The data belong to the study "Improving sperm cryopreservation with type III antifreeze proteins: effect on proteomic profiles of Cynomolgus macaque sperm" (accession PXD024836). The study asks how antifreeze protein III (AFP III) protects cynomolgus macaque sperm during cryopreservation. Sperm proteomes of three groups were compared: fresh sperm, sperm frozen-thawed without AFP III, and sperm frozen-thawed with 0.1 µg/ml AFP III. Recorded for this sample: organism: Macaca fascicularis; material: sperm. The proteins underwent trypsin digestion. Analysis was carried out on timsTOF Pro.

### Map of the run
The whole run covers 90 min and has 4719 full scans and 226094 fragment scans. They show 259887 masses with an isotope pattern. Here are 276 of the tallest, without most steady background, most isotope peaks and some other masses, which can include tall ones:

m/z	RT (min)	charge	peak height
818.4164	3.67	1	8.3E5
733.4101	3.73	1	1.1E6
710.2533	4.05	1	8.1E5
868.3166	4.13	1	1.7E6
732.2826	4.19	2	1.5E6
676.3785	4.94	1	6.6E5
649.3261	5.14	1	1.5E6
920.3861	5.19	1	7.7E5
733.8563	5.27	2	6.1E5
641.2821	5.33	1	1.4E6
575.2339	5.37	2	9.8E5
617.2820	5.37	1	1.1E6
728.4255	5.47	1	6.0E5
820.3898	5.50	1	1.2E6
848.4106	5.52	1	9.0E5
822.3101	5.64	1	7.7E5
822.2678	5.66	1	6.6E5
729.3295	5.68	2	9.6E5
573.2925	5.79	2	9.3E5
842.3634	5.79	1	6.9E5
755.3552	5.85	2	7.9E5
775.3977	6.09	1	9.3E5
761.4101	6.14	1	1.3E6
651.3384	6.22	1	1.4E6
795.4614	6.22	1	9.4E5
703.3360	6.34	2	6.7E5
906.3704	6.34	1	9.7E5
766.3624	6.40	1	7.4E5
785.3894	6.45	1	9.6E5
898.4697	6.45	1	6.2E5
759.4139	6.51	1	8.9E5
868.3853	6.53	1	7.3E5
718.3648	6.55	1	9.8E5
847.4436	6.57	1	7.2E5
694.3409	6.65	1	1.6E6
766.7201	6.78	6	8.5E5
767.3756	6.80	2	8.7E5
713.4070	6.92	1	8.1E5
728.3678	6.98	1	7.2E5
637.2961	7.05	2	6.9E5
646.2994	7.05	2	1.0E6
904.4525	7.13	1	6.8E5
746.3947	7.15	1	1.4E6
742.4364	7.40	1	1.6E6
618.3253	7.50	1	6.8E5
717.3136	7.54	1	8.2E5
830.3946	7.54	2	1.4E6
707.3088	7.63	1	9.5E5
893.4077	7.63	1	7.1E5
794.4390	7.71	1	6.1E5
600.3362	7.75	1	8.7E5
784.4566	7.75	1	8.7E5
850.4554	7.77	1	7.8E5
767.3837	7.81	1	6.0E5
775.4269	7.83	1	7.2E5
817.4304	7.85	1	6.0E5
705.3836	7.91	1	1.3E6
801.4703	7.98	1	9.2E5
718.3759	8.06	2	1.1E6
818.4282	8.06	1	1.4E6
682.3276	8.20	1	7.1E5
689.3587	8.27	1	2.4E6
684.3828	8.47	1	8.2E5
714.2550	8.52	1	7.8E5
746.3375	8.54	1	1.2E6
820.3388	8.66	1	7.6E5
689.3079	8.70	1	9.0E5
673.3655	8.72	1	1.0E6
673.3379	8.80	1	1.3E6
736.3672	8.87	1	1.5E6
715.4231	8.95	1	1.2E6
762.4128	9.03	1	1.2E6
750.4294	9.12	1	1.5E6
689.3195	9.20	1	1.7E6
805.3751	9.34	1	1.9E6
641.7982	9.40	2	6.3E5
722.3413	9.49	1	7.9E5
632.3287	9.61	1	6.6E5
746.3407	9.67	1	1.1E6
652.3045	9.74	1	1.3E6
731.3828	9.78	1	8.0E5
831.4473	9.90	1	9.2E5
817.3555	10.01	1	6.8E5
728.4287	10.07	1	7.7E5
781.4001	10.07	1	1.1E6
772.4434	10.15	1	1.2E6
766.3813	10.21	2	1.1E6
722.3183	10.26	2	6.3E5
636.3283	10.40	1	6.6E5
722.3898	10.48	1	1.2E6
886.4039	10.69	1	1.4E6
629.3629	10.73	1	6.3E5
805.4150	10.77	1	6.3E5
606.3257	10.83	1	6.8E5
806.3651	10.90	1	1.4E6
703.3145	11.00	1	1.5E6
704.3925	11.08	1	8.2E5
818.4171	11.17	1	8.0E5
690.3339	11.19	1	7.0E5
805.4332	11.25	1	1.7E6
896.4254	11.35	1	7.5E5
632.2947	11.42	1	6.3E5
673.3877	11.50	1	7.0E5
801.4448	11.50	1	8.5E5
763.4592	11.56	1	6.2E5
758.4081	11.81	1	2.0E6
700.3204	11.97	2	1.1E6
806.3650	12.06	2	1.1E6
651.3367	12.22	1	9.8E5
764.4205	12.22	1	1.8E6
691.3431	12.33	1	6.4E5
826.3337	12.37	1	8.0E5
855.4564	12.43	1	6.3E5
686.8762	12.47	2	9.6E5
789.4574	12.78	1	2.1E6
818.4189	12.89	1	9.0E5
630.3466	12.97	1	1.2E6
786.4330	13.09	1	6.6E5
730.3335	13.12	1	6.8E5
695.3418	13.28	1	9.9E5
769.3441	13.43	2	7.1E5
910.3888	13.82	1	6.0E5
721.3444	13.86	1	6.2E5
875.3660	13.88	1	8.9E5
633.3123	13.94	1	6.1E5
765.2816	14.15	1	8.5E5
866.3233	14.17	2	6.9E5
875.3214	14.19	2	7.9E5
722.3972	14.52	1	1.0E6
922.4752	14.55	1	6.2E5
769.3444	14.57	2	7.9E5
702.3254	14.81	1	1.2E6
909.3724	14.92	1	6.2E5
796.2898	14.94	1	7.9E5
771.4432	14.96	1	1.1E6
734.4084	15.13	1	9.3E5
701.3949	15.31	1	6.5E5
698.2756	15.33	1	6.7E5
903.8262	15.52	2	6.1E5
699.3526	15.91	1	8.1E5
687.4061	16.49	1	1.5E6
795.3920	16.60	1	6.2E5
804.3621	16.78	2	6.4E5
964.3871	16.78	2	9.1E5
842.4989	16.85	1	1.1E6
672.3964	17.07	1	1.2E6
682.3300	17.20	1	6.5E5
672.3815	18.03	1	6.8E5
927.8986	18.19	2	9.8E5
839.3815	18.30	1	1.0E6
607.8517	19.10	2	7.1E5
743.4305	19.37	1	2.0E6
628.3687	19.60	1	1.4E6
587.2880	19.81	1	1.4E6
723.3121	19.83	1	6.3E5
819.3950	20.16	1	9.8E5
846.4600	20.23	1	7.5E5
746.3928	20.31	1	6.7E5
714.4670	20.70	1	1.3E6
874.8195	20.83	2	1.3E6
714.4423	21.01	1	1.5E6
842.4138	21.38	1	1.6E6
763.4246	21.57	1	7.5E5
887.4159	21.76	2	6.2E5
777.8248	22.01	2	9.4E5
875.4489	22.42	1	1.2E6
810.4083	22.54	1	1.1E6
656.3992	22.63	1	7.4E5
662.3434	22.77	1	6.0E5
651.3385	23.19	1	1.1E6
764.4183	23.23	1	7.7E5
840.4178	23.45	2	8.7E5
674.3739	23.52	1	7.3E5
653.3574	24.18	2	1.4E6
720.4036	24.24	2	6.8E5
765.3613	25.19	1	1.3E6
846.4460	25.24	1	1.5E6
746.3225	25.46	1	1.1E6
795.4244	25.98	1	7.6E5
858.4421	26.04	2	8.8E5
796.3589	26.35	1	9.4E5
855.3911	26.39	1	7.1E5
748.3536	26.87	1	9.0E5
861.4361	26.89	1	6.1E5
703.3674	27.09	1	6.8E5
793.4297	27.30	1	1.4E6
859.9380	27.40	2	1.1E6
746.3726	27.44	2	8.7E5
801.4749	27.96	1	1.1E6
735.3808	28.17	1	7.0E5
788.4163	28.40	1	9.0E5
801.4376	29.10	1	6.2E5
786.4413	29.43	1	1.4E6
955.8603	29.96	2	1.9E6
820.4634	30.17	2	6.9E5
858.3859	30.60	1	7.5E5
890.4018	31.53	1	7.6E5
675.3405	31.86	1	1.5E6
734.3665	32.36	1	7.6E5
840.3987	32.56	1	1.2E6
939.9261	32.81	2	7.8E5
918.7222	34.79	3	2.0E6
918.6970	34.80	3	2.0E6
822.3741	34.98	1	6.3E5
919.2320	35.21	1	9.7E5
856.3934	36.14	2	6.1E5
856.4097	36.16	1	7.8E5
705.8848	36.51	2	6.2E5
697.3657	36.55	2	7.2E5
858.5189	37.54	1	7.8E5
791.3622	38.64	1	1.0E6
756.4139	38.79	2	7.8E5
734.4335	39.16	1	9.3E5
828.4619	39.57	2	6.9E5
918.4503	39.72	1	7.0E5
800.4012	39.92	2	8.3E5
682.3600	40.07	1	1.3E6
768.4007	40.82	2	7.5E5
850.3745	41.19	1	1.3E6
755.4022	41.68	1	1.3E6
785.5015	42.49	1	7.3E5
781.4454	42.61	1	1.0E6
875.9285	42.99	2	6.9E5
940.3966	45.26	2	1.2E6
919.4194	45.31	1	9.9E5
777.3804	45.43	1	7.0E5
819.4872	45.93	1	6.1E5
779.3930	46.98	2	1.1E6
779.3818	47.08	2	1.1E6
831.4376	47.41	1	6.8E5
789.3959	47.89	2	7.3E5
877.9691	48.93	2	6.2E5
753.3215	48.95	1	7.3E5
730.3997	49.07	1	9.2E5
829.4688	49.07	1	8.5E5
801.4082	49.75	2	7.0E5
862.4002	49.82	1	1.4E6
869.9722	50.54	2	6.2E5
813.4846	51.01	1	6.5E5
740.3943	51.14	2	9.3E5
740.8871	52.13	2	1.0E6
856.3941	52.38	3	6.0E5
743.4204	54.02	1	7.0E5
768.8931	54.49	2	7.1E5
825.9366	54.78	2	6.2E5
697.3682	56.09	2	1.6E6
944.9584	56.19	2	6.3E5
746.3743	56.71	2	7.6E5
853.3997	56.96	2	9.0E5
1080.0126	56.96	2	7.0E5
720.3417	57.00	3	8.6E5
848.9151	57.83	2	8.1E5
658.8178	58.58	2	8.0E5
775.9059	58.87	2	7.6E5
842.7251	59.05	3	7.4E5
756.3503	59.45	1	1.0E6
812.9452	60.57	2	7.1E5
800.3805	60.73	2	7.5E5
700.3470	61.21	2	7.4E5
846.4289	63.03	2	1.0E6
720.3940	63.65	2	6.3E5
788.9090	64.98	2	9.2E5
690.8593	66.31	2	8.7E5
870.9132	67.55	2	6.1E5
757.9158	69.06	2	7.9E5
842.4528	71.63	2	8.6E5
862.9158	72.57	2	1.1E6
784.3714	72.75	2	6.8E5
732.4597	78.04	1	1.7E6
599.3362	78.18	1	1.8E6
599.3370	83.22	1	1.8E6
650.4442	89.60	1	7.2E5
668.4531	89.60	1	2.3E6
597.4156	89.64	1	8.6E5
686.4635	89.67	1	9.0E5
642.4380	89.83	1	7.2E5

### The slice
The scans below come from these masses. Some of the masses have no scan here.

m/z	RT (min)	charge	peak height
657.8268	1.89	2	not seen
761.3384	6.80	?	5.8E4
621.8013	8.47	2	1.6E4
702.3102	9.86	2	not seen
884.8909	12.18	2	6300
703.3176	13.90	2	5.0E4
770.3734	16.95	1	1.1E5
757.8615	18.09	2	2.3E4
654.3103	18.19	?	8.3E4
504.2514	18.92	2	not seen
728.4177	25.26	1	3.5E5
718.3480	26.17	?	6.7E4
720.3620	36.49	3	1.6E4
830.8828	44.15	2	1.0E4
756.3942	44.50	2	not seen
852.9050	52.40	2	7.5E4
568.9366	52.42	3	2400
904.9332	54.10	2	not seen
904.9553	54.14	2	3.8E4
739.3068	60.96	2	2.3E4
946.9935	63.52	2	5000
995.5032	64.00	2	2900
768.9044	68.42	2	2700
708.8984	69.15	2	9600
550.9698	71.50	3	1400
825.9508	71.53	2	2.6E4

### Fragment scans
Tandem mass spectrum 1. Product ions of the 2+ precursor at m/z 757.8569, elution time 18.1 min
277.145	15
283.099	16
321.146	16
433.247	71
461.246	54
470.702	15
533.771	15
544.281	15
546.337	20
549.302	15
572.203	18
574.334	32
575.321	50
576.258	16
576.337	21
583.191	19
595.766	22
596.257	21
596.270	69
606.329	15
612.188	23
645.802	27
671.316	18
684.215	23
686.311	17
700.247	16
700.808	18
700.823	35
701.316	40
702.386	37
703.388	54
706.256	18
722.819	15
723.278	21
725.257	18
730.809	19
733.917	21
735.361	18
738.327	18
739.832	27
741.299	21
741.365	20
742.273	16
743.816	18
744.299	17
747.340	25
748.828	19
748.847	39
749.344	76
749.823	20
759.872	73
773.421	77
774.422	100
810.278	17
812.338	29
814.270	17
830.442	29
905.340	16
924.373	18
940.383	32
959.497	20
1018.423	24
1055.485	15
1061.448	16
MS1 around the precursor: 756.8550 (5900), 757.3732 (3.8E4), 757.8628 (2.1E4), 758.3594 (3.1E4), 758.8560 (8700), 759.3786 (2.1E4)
Best candidate: unassigned

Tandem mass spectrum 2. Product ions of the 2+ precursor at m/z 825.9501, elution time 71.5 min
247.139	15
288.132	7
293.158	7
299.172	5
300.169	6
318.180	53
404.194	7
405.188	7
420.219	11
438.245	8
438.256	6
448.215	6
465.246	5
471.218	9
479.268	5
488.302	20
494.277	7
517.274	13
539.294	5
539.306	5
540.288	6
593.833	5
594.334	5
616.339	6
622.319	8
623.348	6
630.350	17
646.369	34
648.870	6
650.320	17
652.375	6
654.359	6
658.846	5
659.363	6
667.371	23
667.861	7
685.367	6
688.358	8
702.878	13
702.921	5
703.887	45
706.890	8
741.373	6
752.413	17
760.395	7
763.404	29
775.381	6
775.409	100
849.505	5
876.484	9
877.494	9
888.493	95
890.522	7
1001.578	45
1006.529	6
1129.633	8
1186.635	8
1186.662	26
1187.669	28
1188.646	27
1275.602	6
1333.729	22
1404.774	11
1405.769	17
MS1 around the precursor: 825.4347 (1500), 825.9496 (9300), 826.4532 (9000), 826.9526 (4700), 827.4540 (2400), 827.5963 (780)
Best candidate: FVAFGQLIEGTEVLK 99%
Annotation: 775.409 [y7] | 888.493 [y8] | 318.180 [b3] | 1001.578 [y9] | 646.369 [y6] | 763.404 [b7] | 1187.669 [y11 13C] | 1186.662 [y11] | 667.371 [y12²⁺] | 1333.729 [y12] | 488.302 [y4] | 1405.769 [y13 13C] | 650.320 [b6] | 752.413 [y14²⁺] | 247.139 [b2] | 702.878 [y13²⁺] | 1404.774 [y13] | 877.494 [b8 13C] | 876.484 [b8] | 1129.633 [y10] | 300.169 [b3-H2O] | 1275.602 [b12-NH3] | 594.334 [y11²⁺ 13C] | 465.246 [b4] | 593.833 [y11²⁺] | 658.846 [y12-NH3²⁺]

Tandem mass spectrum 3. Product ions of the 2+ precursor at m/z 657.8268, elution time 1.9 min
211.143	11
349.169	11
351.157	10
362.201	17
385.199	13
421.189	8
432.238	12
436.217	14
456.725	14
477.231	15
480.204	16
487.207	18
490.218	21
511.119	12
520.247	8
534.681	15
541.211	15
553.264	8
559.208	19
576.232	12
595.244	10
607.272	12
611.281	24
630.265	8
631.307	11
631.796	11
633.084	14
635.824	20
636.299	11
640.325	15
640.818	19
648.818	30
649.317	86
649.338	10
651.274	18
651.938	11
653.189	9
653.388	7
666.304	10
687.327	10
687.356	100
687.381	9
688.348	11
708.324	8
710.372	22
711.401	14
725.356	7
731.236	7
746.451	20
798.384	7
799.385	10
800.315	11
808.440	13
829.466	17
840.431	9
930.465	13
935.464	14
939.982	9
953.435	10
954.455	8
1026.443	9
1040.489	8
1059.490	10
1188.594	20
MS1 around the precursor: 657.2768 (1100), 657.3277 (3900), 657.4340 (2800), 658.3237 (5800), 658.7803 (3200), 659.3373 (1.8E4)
Best candidate: QKENQPLDSQK 99%
Annotation: 687.356 [y6] | 649.317 [prec-NH3²⁺] | 648.818 [prec-H2O²⁺] | 611.281 [b5-NH3] | 362.201 [y3] | 477.231 [y4] | 456.725 [y8-NH3²⁺] | 935.464 [b8-H2O] | 708.324 [b6-NH3] | 1040.489 [b9] | 798.384 [y7-NH3] | 725.356 [b6]

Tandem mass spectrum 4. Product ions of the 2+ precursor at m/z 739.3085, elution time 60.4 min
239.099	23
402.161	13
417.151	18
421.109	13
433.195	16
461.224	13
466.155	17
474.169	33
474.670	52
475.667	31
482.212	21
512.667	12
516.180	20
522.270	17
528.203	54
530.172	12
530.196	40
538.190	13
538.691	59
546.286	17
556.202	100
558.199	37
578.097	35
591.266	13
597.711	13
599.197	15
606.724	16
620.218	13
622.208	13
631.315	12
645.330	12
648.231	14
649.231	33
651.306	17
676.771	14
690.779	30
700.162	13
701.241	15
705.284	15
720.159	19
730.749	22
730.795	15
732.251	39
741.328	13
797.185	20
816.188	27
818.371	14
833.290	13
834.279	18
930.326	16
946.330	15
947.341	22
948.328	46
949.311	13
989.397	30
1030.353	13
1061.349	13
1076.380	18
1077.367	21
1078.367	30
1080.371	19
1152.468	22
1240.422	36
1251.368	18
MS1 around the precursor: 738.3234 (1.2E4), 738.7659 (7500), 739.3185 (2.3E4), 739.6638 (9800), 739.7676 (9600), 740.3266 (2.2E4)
Best candidate: PPMYSGTFDC(+57.02)FR 40%
Annotation: 989.397 [y8] | 690.779 [y11²⁺] | 1152.468 [y9] | 482.212 [y3] | 730.795 [prec-NH3²⁺]

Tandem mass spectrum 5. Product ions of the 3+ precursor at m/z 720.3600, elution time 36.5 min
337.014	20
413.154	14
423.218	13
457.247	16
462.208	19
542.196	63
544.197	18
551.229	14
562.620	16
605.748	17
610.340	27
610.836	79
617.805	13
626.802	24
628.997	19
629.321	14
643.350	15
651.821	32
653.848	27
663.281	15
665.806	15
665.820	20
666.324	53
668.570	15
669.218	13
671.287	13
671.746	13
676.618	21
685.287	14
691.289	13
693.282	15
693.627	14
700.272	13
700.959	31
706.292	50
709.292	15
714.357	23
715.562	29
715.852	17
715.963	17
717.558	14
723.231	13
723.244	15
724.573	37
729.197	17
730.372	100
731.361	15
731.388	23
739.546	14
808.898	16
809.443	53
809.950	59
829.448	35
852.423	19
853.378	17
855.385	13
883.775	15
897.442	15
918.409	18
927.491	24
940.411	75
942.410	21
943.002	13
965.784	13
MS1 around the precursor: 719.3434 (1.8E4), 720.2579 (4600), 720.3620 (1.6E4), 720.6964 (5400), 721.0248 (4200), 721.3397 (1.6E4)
Best candidate: MGSHEPTISPLT(-18.01)PVSVSPANR 35%
Annotation: 730.372 [y7] | 940.411 [b9] | 542.196 [b5] | 809.950 [y16²⁺ 13C] | 809.443 [y16²⁺] | 829.448 [y8] | 610.340 [y12²⁺] | 653.848 [y13²⁺] | 714.357 [prec-H2O³⁺] | 665.820 [b13²⁺] | 853.378 [b8] | 457.247 [y4] | 643.350 [y6] | 413.154 [b4]

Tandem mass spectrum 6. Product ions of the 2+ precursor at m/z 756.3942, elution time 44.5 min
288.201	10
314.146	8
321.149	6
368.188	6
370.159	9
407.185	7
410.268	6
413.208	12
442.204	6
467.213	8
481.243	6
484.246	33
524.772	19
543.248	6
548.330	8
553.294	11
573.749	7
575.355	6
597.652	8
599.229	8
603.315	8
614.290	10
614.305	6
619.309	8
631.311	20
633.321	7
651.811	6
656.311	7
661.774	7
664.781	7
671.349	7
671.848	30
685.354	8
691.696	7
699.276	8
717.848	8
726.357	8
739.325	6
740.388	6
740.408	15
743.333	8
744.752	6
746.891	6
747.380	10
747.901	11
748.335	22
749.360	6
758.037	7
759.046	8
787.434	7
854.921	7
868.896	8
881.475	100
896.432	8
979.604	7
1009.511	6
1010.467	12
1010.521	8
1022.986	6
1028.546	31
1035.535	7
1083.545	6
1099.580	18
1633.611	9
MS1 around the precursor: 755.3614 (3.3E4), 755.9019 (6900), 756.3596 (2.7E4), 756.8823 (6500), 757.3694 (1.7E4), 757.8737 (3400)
Best candidate: AVNQAFPVSNTHVK 90%
Annotation: 881.475 [y8] | 484.246 [b5] | 1028.546 [y9] | 631.311 [b6] | 1099.580 [y10] | 413.208 [b4] | 747.380 [prec-H2O²⁺] | 614.290 [b6-NH3] | 603.315 [a6] | 1010.521 [y9-H2O] | 467.213 [b5-NH3] | 685.354 [y6] | 671.349 [y12²⁺]

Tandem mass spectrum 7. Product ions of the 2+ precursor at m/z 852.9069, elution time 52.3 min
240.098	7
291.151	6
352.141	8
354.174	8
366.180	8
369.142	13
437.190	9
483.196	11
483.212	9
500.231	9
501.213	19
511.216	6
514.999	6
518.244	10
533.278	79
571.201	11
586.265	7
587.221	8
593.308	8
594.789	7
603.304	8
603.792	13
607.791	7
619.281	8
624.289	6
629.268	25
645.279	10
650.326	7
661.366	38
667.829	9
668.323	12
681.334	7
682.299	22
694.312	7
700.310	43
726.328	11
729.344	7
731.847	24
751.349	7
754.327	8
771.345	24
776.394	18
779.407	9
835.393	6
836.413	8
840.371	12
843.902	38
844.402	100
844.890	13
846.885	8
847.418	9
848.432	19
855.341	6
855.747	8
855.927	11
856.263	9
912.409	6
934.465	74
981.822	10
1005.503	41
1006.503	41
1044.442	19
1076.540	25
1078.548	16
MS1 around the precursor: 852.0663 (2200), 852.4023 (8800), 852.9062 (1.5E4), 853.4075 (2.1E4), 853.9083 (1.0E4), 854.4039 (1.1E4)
Best candidate: ELEEQAASADKPNFR 99%
Annotation: 844.402 [prec-NH3²⁺] | 533.278 [y4] | 934.465 [y8] | 700.310 [b6] | 1006.503 [y9 13C] | 1005.503 [y9] | 661.366 [y5] | 843.902 [prec-H2O²⁺] | 1076.540 [y10] | 629.268 [b5] | 771.345 [b7] | 731.847 [y13²⁺] | 682.299 [b6-H2O] | 501.213 [b4] | 1044.442 [b10] | 776.394 [y6] | 840.371 [b8-H2O] | 483.212 [b4-H2O] | 500.231 [LEEQ internal] | 754.327 [b7-NH3]

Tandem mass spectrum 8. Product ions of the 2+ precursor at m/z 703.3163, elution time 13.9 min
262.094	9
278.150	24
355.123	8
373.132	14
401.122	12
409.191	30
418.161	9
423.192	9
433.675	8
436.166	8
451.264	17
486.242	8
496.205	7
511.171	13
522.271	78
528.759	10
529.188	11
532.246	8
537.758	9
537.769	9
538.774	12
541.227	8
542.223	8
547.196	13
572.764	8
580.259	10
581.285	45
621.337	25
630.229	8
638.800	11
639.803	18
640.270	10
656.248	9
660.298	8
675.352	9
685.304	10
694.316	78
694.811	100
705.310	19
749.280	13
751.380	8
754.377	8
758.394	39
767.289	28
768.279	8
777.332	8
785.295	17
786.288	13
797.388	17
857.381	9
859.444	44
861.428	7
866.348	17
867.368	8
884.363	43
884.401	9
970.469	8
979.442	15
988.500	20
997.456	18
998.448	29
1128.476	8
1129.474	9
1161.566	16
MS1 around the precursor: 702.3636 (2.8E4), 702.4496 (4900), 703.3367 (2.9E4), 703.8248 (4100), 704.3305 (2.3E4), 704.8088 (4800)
Best candidate: EDSSQTHVLMMK 99%
Annotation: 694.811 [prec-NH3²⁺] | 694.316 [prec-H2O²⁺] | 522.271 [y4] | 581.285 [y10²⁺] | 859.444 [y7] | 884.363 [b8] | 758.394 [y6] | 409.191 [y3] | 767.289 [b7-H2O] | 621.337 [y5] | 278.150 [y2] | 997.456 [b9] | 866.348 [b8-H2O] | 785.295 [b7] | 451.264 [THVL internal] | 1161.566 [y10] | 979.442 [b9-H2O] | 547.196 [b5] | 401.122 [b4-H2O] | 638.800 [y11²⁺] | 529.188 [b5-H2O] | 528.759 [y9-H2O²⁺] | 1129.474 [b10 13C] | 537.769 [y9²⁺] | 768.279 [b7-NH3] | 630.229 [b6-H2O] | 433.675 [b8-H2O²⁺] | 1128.476 [b10] | 970.469 [y8-NH3] | 572.764 [y10-NH3²⁺]

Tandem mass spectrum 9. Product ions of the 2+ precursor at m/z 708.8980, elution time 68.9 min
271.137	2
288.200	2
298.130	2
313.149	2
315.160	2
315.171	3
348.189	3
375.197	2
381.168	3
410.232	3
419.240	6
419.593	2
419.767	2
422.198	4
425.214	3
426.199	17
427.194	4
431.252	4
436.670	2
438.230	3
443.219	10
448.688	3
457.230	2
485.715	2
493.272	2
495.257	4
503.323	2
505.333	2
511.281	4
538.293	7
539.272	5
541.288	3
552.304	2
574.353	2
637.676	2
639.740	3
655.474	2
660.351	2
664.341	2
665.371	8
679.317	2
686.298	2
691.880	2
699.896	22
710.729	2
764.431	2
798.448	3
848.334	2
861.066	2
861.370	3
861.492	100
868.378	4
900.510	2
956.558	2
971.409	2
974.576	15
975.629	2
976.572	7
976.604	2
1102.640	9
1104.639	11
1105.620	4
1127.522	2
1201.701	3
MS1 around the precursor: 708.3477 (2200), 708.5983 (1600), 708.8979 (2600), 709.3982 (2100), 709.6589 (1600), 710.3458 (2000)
Best candidate: QSVQIPVFVMIR 99%
Annotation: 861.492 [y7] | 699.896 [prec-H2O²⁺] | 426.199 [b4-NH3] | 974.576 [y8] | 443.219 [b4] | 1102.640 [y9] | 665.371 [y5] | 538.293 [b5-H2O] | 419.240 [y3] | 539.272 [b5-NH3] | 431.252 [y7²⁺] | 1201.701 [y10] | 425.214 [b4-H2O] | 764.431 [y6] | 288.200 [y2] | 315.160 [b3]

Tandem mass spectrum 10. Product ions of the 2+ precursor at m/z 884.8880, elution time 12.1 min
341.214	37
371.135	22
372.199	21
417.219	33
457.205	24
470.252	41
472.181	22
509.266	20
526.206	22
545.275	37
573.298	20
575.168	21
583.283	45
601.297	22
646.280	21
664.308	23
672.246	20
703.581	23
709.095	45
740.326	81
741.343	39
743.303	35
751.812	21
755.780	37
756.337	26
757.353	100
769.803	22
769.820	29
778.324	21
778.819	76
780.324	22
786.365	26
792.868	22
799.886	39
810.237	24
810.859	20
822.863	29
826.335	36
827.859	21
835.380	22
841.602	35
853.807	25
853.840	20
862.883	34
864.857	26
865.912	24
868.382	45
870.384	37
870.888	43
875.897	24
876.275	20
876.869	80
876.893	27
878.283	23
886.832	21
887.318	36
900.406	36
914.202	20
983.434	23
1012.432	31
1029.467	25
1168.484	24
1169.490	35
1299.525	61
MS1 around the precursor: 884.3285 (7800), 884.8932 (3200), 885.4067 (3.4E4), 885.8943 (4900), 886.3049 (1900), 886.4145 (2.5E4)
Best candidate: LVAGEMGQN(-17.03)EPDQGGQR 55%; or LVAGEMGQ(-17.03)NEPDQGGQR 15%
The peaks do not settle the modification site.
Annotation for the first candidate: 757.353 [y7] | 740.326 [y7-NH3] | 778.819 [y15²⁺] | 1299.525 [y12] | 583.283 [b6-H2O] | 868.382 [y8-H2O] | 470.252 [b5] | 341.214 [b4] | 545.275 [y5] | 743.303 [y14²⁺] | 417.219 [y4] | 1012.432 [b10] | 769.820 [y15-H2O²⁺] | 786.365 [b8] | 875.897 [prec-H2O²⁺] | 1168.484 [y11] | 601.297 [b6] | 573.298 [a6]

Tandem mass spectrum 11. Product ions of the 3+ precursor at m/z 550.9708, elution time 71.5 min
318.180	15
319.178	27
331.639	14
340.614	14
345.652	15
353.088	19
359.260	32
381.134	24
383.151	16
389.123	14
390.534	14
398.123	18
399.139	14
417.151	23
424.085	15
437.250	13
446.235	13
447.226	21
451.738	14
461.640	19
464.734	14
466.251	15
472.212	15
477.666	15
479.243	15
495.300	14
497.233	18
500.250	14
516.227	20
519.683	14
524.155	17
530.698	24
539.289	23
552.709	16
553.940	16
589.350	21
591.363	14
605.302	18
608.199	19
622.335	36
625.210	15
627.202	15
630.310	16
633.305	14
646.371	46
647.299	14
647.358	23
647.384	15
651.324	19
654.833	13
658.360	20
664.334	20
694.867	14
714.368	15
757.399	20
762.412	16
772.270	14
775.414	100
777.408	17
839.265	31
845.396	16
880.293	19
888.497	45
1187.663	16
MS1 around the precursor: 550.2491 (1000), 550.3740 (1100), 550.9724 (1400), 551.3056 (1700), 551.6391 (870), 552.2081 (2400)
The same neutral mass as scan 2, at another charge and at about the same time. Recurring here: that scan's b3, y6, y7 and y8.
Best candidate: FVAFGQLIEGTEVLK 90%
Annotation: 775.414 [y7] | 646.371 [y6] | 888.497 [y8] | 359.260 [y3] | 589.350 [y5] | 757.399 [y7-H2O] | 658.360 [y12-H2O²⁺] | 318.180 [b3] | 446.235 [FGQL internal]

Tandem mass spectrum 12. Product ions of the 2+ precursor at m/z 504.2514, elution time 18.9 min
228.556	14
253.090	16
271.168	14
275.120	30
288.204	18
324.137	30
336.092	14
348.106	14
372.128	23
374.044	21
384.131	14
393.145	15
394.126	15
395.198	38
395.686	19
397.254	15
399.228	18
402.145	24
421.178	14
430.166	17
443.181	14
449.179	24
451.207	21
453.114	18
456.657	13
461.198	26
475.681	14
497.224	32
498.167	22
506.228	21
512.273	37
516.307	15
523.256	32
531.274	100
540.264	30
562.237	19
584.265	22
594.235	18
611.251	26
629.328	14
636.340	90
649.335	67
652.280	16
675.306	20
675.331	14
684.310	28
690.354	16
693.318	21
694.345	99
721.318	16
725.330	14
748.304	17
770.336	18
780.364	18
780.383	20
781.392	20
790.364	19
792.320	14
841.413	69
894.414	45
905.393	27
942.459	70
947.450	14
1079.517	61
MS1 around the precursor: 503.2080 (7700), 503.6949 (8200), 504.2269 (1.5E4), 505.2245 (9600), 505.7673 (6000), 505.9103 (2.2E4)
Best candidate: INMHDLHK 80%
Annotation: 649.335 [y5] | 894.414 [y7] | 512.273 [y4] | 611.251 [b5] | 780.383 [y6] | 781.392 [y6 13C] | 594.235 [b5-NH3] | 397.254 [y3]

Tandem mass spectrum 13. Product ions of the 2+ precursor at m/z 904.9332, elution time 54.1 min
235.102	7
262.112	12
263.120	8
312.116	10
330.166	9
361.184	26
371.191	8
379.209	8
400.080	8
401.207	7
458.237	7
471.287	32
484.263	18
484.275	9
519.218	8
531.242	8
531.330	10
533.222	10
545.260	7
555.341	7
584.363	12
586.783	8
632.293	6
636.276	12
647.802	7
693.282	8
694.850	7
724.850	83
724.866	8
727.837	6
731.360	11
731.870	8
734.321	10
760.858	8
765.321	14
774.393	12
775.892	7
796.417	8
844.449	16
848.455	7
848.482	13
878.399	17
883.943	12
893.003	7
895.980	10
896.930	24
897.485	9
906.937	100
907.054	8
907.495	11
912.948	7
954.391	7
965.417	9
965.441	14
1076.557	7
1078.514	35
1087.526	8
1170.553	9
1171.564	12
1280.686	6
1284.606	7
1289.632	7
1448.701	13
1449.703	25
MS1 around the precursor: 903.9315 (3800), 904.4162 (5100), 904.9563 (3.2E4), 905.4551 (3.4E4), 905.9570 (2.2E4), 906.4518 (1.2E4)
Best candidate: FNVPSSVLSLEDSESAK 90%
Annotation: 1078.514 [y10] | 361.184 [b3] | 878.399 [y8] | 844.449 [b8] | 965.441 [y9] | 765.321 [y7] | 1448.701 [y14] | 636.276 [y6] | 774.393 [y15²⁺] | 262.112 [b2] | 731.360 [b7] | 484.275 [PSSVL internal] | 371.191 [VPSS internal] | 531.242 [y10-NH3²⁺] | 724.866 [y14²⁺] | 458.237 [b4] | 545.260 [b5] | 632.293 [b6]

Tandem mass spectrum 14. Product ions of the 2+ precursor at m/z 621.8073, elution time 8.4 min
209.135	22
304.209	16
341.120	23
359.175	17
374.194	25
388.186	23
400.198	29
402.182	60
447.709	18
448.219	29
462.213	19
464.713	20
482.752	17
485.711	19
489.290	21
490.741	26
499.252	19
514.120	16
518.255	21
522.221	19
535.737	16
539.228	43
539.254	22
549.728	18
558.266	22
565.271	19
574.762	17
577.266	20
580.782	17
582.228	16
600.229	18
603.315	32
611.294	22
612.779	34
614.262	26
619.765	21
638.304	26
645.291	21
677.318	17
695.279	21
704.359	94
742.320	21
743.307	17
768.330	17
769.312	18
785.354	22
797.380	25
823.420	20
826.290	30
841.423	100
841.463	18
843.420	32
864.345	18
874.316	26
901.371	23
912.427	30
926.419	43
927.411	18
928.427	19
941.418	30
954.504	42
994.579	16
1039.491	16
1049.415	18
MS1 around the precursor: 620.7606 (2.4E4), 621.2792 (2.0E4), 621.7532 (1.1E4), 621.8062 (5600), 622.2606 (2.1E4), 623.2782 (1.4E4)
Best candidate: SSNIHTYHVGK 99%
Annotation: 841.423 [y7] | 704.359 [y6] | 402.182 [b7²⁺] | 539.228 [HTYH internal] | 954.504 [y8] | 603.315 [y5] | 539.254 [b5] | 785.354 [b7-H2O] | 823.420 [y7-H2O] | 522.221 [b5-NH3] | 1039.491 [b9]

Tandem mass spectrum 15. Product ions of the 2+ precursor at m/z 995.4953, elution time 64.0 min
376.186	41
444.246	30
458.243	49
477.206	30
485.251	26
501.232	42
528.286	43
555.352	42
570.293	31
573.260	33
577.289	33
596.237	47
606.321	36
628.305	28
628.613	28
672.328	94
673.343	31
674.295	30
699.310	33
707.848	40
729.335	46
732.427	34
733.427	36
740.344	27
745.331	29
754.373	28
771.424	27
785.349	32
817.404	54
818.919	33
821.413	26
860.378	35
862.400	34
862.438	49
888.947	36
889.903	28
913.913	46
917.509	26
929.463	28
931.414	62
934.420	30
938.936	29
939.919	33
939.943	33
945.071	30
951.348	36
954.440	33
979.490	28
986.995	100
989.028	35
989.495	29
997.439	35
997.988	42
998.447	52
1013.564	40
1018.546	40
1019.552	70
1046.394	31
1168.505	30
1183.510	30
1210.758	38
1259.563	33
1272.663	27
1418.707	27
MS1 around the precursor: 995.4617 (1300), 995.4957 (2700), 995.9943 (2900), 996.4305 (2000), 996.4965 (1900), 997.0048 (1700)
Best candidate: IGWTDVGGWTGQGGSILGTK 80%
Annotation: 986.995 [prec-NH3²⁺] | 672.328 [b6] | 817.404 [y17²⁺] | 458.243 [b4] | 1018.546 [y11] | 732.427 [y8] | 573.260 [b5] | 954.440 [b9-H2O] | 917.509 [y10]

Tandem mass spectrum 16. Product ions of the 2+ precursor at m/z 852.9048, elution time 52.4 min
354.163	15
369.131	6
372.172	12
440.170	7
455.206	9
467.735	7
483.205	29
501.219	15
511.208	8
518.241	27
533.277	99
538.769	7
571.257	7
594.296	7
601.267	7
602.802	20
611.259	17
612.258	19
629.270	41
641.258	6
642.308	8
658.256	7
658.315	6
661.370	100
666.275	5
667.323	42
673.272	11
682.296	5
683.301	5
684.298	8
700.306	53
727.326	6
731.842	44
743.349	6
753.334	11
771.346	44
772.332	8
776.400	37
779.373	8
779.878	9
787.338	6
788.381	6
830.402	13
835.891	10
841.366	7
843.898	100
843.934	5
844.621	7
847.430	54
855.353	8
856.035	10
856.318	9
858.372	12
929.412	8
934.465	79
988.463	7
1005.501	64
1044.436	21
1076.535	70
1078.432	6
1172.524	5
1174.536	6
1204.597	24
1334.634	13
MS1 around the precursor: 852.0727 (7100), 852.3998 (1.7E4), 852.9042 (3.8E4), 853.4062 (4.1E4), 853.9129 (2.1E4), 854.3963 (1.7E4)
The same precursor as scan 7 and at about the same time. Shared peaks include scan 7's b10, y4, y5, y6, y8, y9, y10 and y13²⁺.
Best candidate: ELEEQAASADKPNFR 99%
Annotation: 843.898 [prec-H2O²⁺] | 661.370 [y5] | 533.277 [y4] | 934.465 [y8] | 1076.535 [y10] | 1005.501 [y9] | 847.430 [y7] | 700.306 [b6] | 771.346 [b7] | 731.842 [y13²⁺] | 667.323 [y12²⁺] | 629.270 [b5] | 776.400 [y6] | 483.205 [b4-H2O] | 1204.597 [y11] | 1044.436 [b10] | 602.802 [y11²⁺] | 611.259 [b5-H2O] | 501.219 [b4] | 354.163 [b3-H2O] | 830.402 [y7-NH3] | 858.372 [b8] | 372.172 [b3] | 753.334 [b7-H2O] | 779.878 [y14-NH3²⁺] | 779.373 [y14-H2O²⁺] | 929.412 [b9] | 988.463 [y9-NH3] | 538.769 [y10²⁺] | 467.735 [y8²⁺] | 658.315 [y12-H2O²⁺] | 788.381 [y14²⁺] | 743.349 [a7] | 1172.524 [b11] | 682.296 [b6-H2O]

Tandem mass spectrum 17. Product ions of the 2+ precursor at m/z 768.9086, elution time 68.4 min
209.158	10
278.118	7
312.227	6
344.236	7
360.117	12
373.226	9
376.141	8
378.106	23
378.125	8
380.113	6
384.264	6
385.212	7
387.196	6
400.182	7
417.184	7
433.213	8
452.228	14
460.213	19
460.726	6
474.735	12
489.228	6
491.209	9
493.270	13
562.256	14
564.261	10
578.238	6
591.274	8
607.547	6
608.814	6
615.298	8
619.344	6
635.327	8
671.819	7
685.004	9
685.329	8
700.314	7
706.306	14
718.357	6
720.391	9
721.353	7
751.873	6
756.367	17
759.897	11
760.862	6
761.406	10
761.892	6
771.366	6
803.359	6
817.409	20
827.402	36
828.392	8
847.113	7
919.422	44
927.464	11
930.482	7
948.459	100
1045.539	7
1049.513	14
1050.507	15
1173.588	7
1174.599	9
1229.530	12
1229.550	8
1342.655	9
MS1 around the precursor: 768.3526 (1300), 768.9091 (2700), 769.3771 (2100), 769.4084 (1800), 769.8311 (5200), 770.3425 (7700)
Best candidate: LHLENIVEDLWR 90%
Annotation: 817.409 [y6] | 493.270 [b4] | 759.897 [prec-H2O²⁺] | 720.391 [b6] | 1174.599 [y9 13C] | 635.327 [y10-NH3²⁺] | 930.482 [y7] | 1045.539 [b9-H2O] | 1173.588 [y9] | 718.357 [y5]

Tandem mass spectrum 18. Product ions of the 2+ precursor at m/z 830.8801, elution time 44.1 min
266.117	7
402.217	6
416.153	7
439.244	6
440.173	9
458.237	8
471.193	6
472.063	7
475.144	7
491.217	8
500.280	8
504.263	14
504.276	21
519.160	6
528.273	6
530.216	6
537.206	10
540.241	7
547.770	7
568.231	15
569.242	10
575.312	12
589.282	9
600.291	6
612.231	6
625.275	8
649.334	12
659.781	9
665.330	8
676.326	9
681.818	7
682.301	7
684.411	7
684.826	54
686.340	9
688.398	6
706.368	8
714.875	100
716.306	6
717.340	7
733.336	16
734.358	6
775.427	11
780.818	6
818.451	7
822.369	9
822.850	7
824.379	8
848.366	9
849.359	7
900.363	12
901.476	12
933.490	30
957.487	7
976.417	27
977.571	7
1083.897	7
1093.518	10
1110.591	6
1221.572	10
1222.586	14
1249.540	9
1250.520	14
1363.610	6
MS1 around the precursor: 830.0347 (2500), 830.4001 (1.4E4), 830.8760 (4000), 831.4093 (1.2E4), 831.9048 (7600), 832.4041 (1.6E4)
Best candidate: YEFGAC(+57.02)TGSLASLER 99%
Annotation: 684.826 [y13²⁺] | 933.490 [y9] | 504.276 [y4] | 568.231 [b5] | 1222.586 [y12 13C] | 575.312 [y5] | 775.427 [y7] | 1093.518 [y10] | 1221.572 [y12] | 440.173 [b3] | 676.326 [y13-NH3²⁺] | 822.369 [prec-NH3²⁺] | 458.237 [y9-H2O²⁺] | 540.241 [a5] | 688.398 [y6]

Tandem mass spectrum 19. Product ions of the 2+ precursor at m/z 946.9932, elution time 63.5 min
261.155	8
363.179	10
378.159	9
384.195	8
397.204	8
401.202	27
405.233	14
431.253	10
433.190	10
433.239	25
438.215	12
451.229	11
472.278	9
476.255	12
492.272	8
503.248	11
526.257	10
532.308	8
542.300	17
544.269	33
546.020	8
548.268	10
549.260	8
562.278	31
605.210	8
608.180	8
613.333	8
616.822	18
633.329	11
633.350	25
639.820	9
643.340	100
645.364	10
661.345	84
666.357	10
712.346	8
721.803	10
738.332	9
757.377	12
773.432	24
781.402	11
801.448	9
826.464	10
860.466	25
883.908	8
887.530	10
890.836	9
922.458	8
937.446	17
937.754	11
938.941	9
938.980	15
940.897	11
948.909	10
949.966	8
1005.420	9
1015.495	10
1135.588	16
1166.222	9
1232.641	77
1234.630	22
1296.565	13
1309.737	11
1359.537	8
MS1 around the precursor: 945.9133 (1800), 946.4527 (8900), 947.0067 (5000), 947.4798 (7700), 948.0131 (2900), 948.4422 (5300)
Best candidate: FLATEVPQFSPSLISEK 99%
Annotation: 643.340 [b6-H2O] | 661.345 [b6] | 1232.641 [y11] | 544.269 [b5-H2O] | 562.278 [b5] | 401.202 [ATEV internal] | 860.466 [y8] | 433.239 [b4] | 633.350 [a6] | 773.432 [y7] | 616.822 [y11²⁺] | 1135.588 [y10] | 781.402 [y14²⁺] | 666.357 [y12²⁺] | 363.179 [y3] | 261.155 [b2]

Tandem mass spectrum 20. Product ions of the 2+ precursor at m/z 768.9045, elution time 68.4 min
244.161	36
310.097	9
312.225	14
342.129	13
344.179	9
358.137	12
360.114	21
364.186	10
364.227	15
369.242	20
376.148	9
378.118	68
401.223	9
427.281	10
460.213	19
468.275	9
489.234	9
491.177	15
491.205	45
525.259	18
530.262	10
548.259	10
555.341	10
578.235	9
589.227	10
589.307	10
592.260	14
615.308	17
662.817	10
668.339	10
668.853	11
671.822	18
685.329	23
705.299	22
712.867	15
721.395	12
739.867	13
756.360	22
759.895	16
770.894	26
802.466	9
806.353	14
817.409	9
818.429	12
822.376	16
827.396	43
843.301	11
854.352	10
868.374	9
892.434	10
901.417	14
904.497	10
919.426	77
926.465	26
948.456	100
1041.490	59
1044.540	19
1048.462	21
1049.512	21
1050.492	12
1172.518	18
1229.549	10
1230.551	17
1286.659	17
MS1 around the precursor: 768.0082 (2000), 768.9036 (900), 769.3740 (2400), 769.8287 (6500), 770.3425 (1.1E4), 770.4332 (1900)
Best candidate: LHLENIVEDLWR 90%
Annotation: 1044.540 [y8] | 1286.659 [y10] | 759.895 [prec-H2O²⁺] | 589.307 [y4] | 817.409 [y6]

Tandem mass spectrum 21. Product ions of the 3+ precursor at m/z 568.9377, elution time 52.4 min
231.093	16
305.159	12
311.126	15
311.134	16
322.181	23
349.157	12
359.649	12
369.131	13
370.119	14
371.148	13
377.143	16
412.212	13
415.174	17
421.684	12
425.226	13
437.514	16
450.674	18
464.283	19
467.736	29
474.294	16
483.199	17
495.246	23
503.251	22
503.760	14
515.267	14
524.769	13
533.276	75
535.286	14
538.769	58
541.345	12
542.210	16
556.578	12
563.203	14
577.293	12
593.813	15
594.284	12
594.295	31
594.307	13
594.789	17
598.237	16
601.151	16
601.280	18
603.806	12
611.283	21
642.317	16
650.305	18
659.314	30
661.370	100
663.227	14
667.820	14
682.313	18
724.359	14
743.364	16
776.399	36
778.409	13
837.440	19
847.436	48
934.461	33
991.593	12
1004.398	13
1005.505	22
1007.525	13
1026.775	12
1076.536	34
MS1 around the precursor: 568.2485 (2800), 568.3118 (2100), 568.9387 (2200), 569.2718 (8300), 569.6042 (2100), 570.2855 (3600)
Same neutral mass as scan 16, in a different charge state and at about the same time. Shared peaks include scan 16's y5, y6, y7, y8, y8²⁺, y9, y10 and y10²⁺.
Best candidate: ELEEQAASADKPNFR 99%
Annotation: 661.370 [y5] | 533.276 [y4] | 538.769 [y10²⁺] | 847.436 [y7] | 776.399 [y6] | 1076.536 [y10] | 934.461 [y8] | 594.295 [y11-NH3²⁺] | 467.736 [y8²⁺] | 322.181 [y2] | 503.251 [y9²⁺] | 1005.505 [y9] | 483.199 [b4-H2O] | 515.267 [y4-H2O] | 412.212 [ADKP internal] | 305.159 [y2-NH3]

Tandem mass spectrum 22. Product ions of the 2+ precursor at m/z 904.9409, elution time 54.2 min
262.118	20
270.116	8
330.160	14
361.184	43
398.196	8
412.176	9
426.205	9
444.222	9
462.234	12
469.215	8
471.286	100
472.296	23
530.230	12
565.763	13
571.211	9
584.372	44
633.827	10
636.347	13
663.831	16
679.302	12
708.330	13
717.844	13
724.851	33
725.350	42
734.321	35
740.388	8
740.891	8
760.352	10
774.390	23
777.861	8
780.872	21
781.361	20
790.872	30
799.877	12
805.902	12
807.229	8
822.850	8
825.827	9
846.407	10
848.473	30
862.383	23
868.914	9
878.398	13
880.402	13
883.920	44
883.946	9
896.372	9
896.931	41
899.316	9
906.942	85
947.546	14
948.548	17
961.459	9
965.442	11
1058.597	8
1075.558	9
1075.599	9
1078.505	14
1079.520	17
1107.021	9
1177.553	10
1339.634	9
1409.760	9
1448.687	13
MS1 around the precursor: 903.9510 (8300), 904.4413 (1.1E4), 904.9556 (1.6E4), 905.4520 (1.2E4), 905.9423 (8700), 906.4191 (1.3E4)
Same precursor as scan 13 and at about the same time. Recurring here: that scan's b2, b3, y8, y9, y10, y14, y14²⁺ and y15²⁺.
Best candidate: FNVPSSVLSLEDSESAK 90%
Annotation: 361.184 [b3] | 725.350 [y14²⁺ 13C] | 724.851 [y14²⁺] | 774.390 [y15²⁺] | 262.118 [b2] | 1078.505 [y10] | 878.398 [y8] | 1448.687 [y14] | 965.442 [y9]
Apparently also in the isolation window: SLEAEGFQVTYLPVQK (2+), giving 330.160 [b3] | 471.286 [y4] | 584.372 [y5] | 848.473 [y7] | 862.383 [b8] | 947.546 [y8] | 961.459 [b9] | 1075.599 [y9]

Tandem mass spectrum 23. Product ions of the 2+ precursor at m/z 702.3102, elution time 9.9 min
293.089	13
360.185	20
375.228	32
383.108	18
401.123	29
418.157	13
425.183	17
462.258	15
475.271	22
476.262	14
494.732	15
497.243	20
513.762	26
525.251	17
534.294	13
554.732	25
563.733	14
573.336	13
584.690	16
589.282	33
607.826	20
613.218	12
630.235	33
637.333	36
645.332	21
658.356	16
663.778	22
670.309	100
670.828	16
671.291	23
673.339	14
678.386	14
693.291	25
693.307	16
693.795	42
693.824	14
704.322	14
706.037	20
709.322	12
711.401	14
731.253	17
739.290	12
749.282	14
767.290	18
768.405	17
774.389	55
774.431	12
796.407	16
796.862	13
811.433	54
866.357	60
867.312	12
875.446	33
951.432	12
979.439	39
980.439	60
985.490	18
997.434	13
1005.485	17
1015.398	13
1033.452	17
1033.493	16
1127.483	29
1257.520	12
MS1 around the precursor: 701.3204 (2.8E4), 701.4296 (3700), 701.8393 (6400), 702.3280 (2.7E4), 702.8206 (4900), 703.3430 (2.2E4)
Best candidate: (-18.01)-EDSSQTHVLM(+15.99)MK 40%; or (-18.01)-EDSSQTHVLMM(+15.99)K 35%
The peaks do not settle the modification site.
Annotation for the first candidate: 670.309 [prec-CH4SO²⁺] | 866.357 [b8] | 774.389 [y6] | 693.795 [prec-NH3²⁺] | 979.439 [b9] | 637.333 [y5] | 589.282 [y10²⁺] | 875.446 [y7] | 630.235 [b6] | 401.123 [b4] | 554.732 [b10-H2O²⁺] | 985.490 [y8-H2O] | 767.290 [b7] | 425.183 [y3] | 693.307 [prec-H2O²⁺] | 563.733 [b10²⁺] | 749.282 [b7-H2O] | 573.336 [y5-CH4SO] | 613.218 [b6-NH3] | 739.290 [a7] | 1257.520 [b11]

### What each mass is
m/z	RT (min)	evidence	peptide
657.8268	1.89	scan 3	QKENQPLDSQK
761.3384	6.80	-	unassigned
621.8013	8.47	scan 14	SSNIHTYHVGK
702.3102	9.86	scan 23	(-18.01)-EDSSQTHVLM(+15.99)MK (only a guess)
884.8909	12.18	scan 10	LVAGEMGQN(-17.03)EPDQGGQR (uncertain)
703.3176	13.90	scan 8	EDSSQTHVLMMK
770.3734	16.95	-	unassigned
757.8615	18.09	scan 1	unassigned
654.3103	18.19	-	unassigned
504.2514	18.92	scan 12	INMHDLHK (uncertain)
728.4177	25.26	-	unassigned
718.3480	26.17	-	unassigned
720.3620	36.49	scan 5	MGSHEPTISPLT(-18.01)PVSVSPANR (only a guess)
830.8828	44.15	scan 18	YEFGAC(+57.02)TGSLASLER
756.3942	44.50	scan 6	AVNQAFPVSNTHVK
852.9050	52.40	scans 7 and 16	ELEEQAASADKPNFR
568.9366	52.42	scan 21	ELEEQAASADKPNFR
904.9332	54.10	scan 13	FNVPSSVLSLEDSESAK
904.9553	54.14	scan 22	FNVPSSVLSLEDSESAK
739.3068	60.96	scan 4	PPMYSGTFDC(+57.02)FR (only a guess)
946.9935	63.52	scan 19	FLATEVPQFSPSLISEK
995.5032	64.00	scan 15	IGWTDVGGWTGQGGSILGTK (uncertain)
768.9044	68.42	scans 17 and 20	LHLENIVEDLWR
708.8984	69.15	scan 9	QSVQIPVFVMIR
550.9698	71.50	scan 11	FVAFGQLIEGTEVLK
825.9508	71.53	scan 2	FVAFGQLIEGTEVLK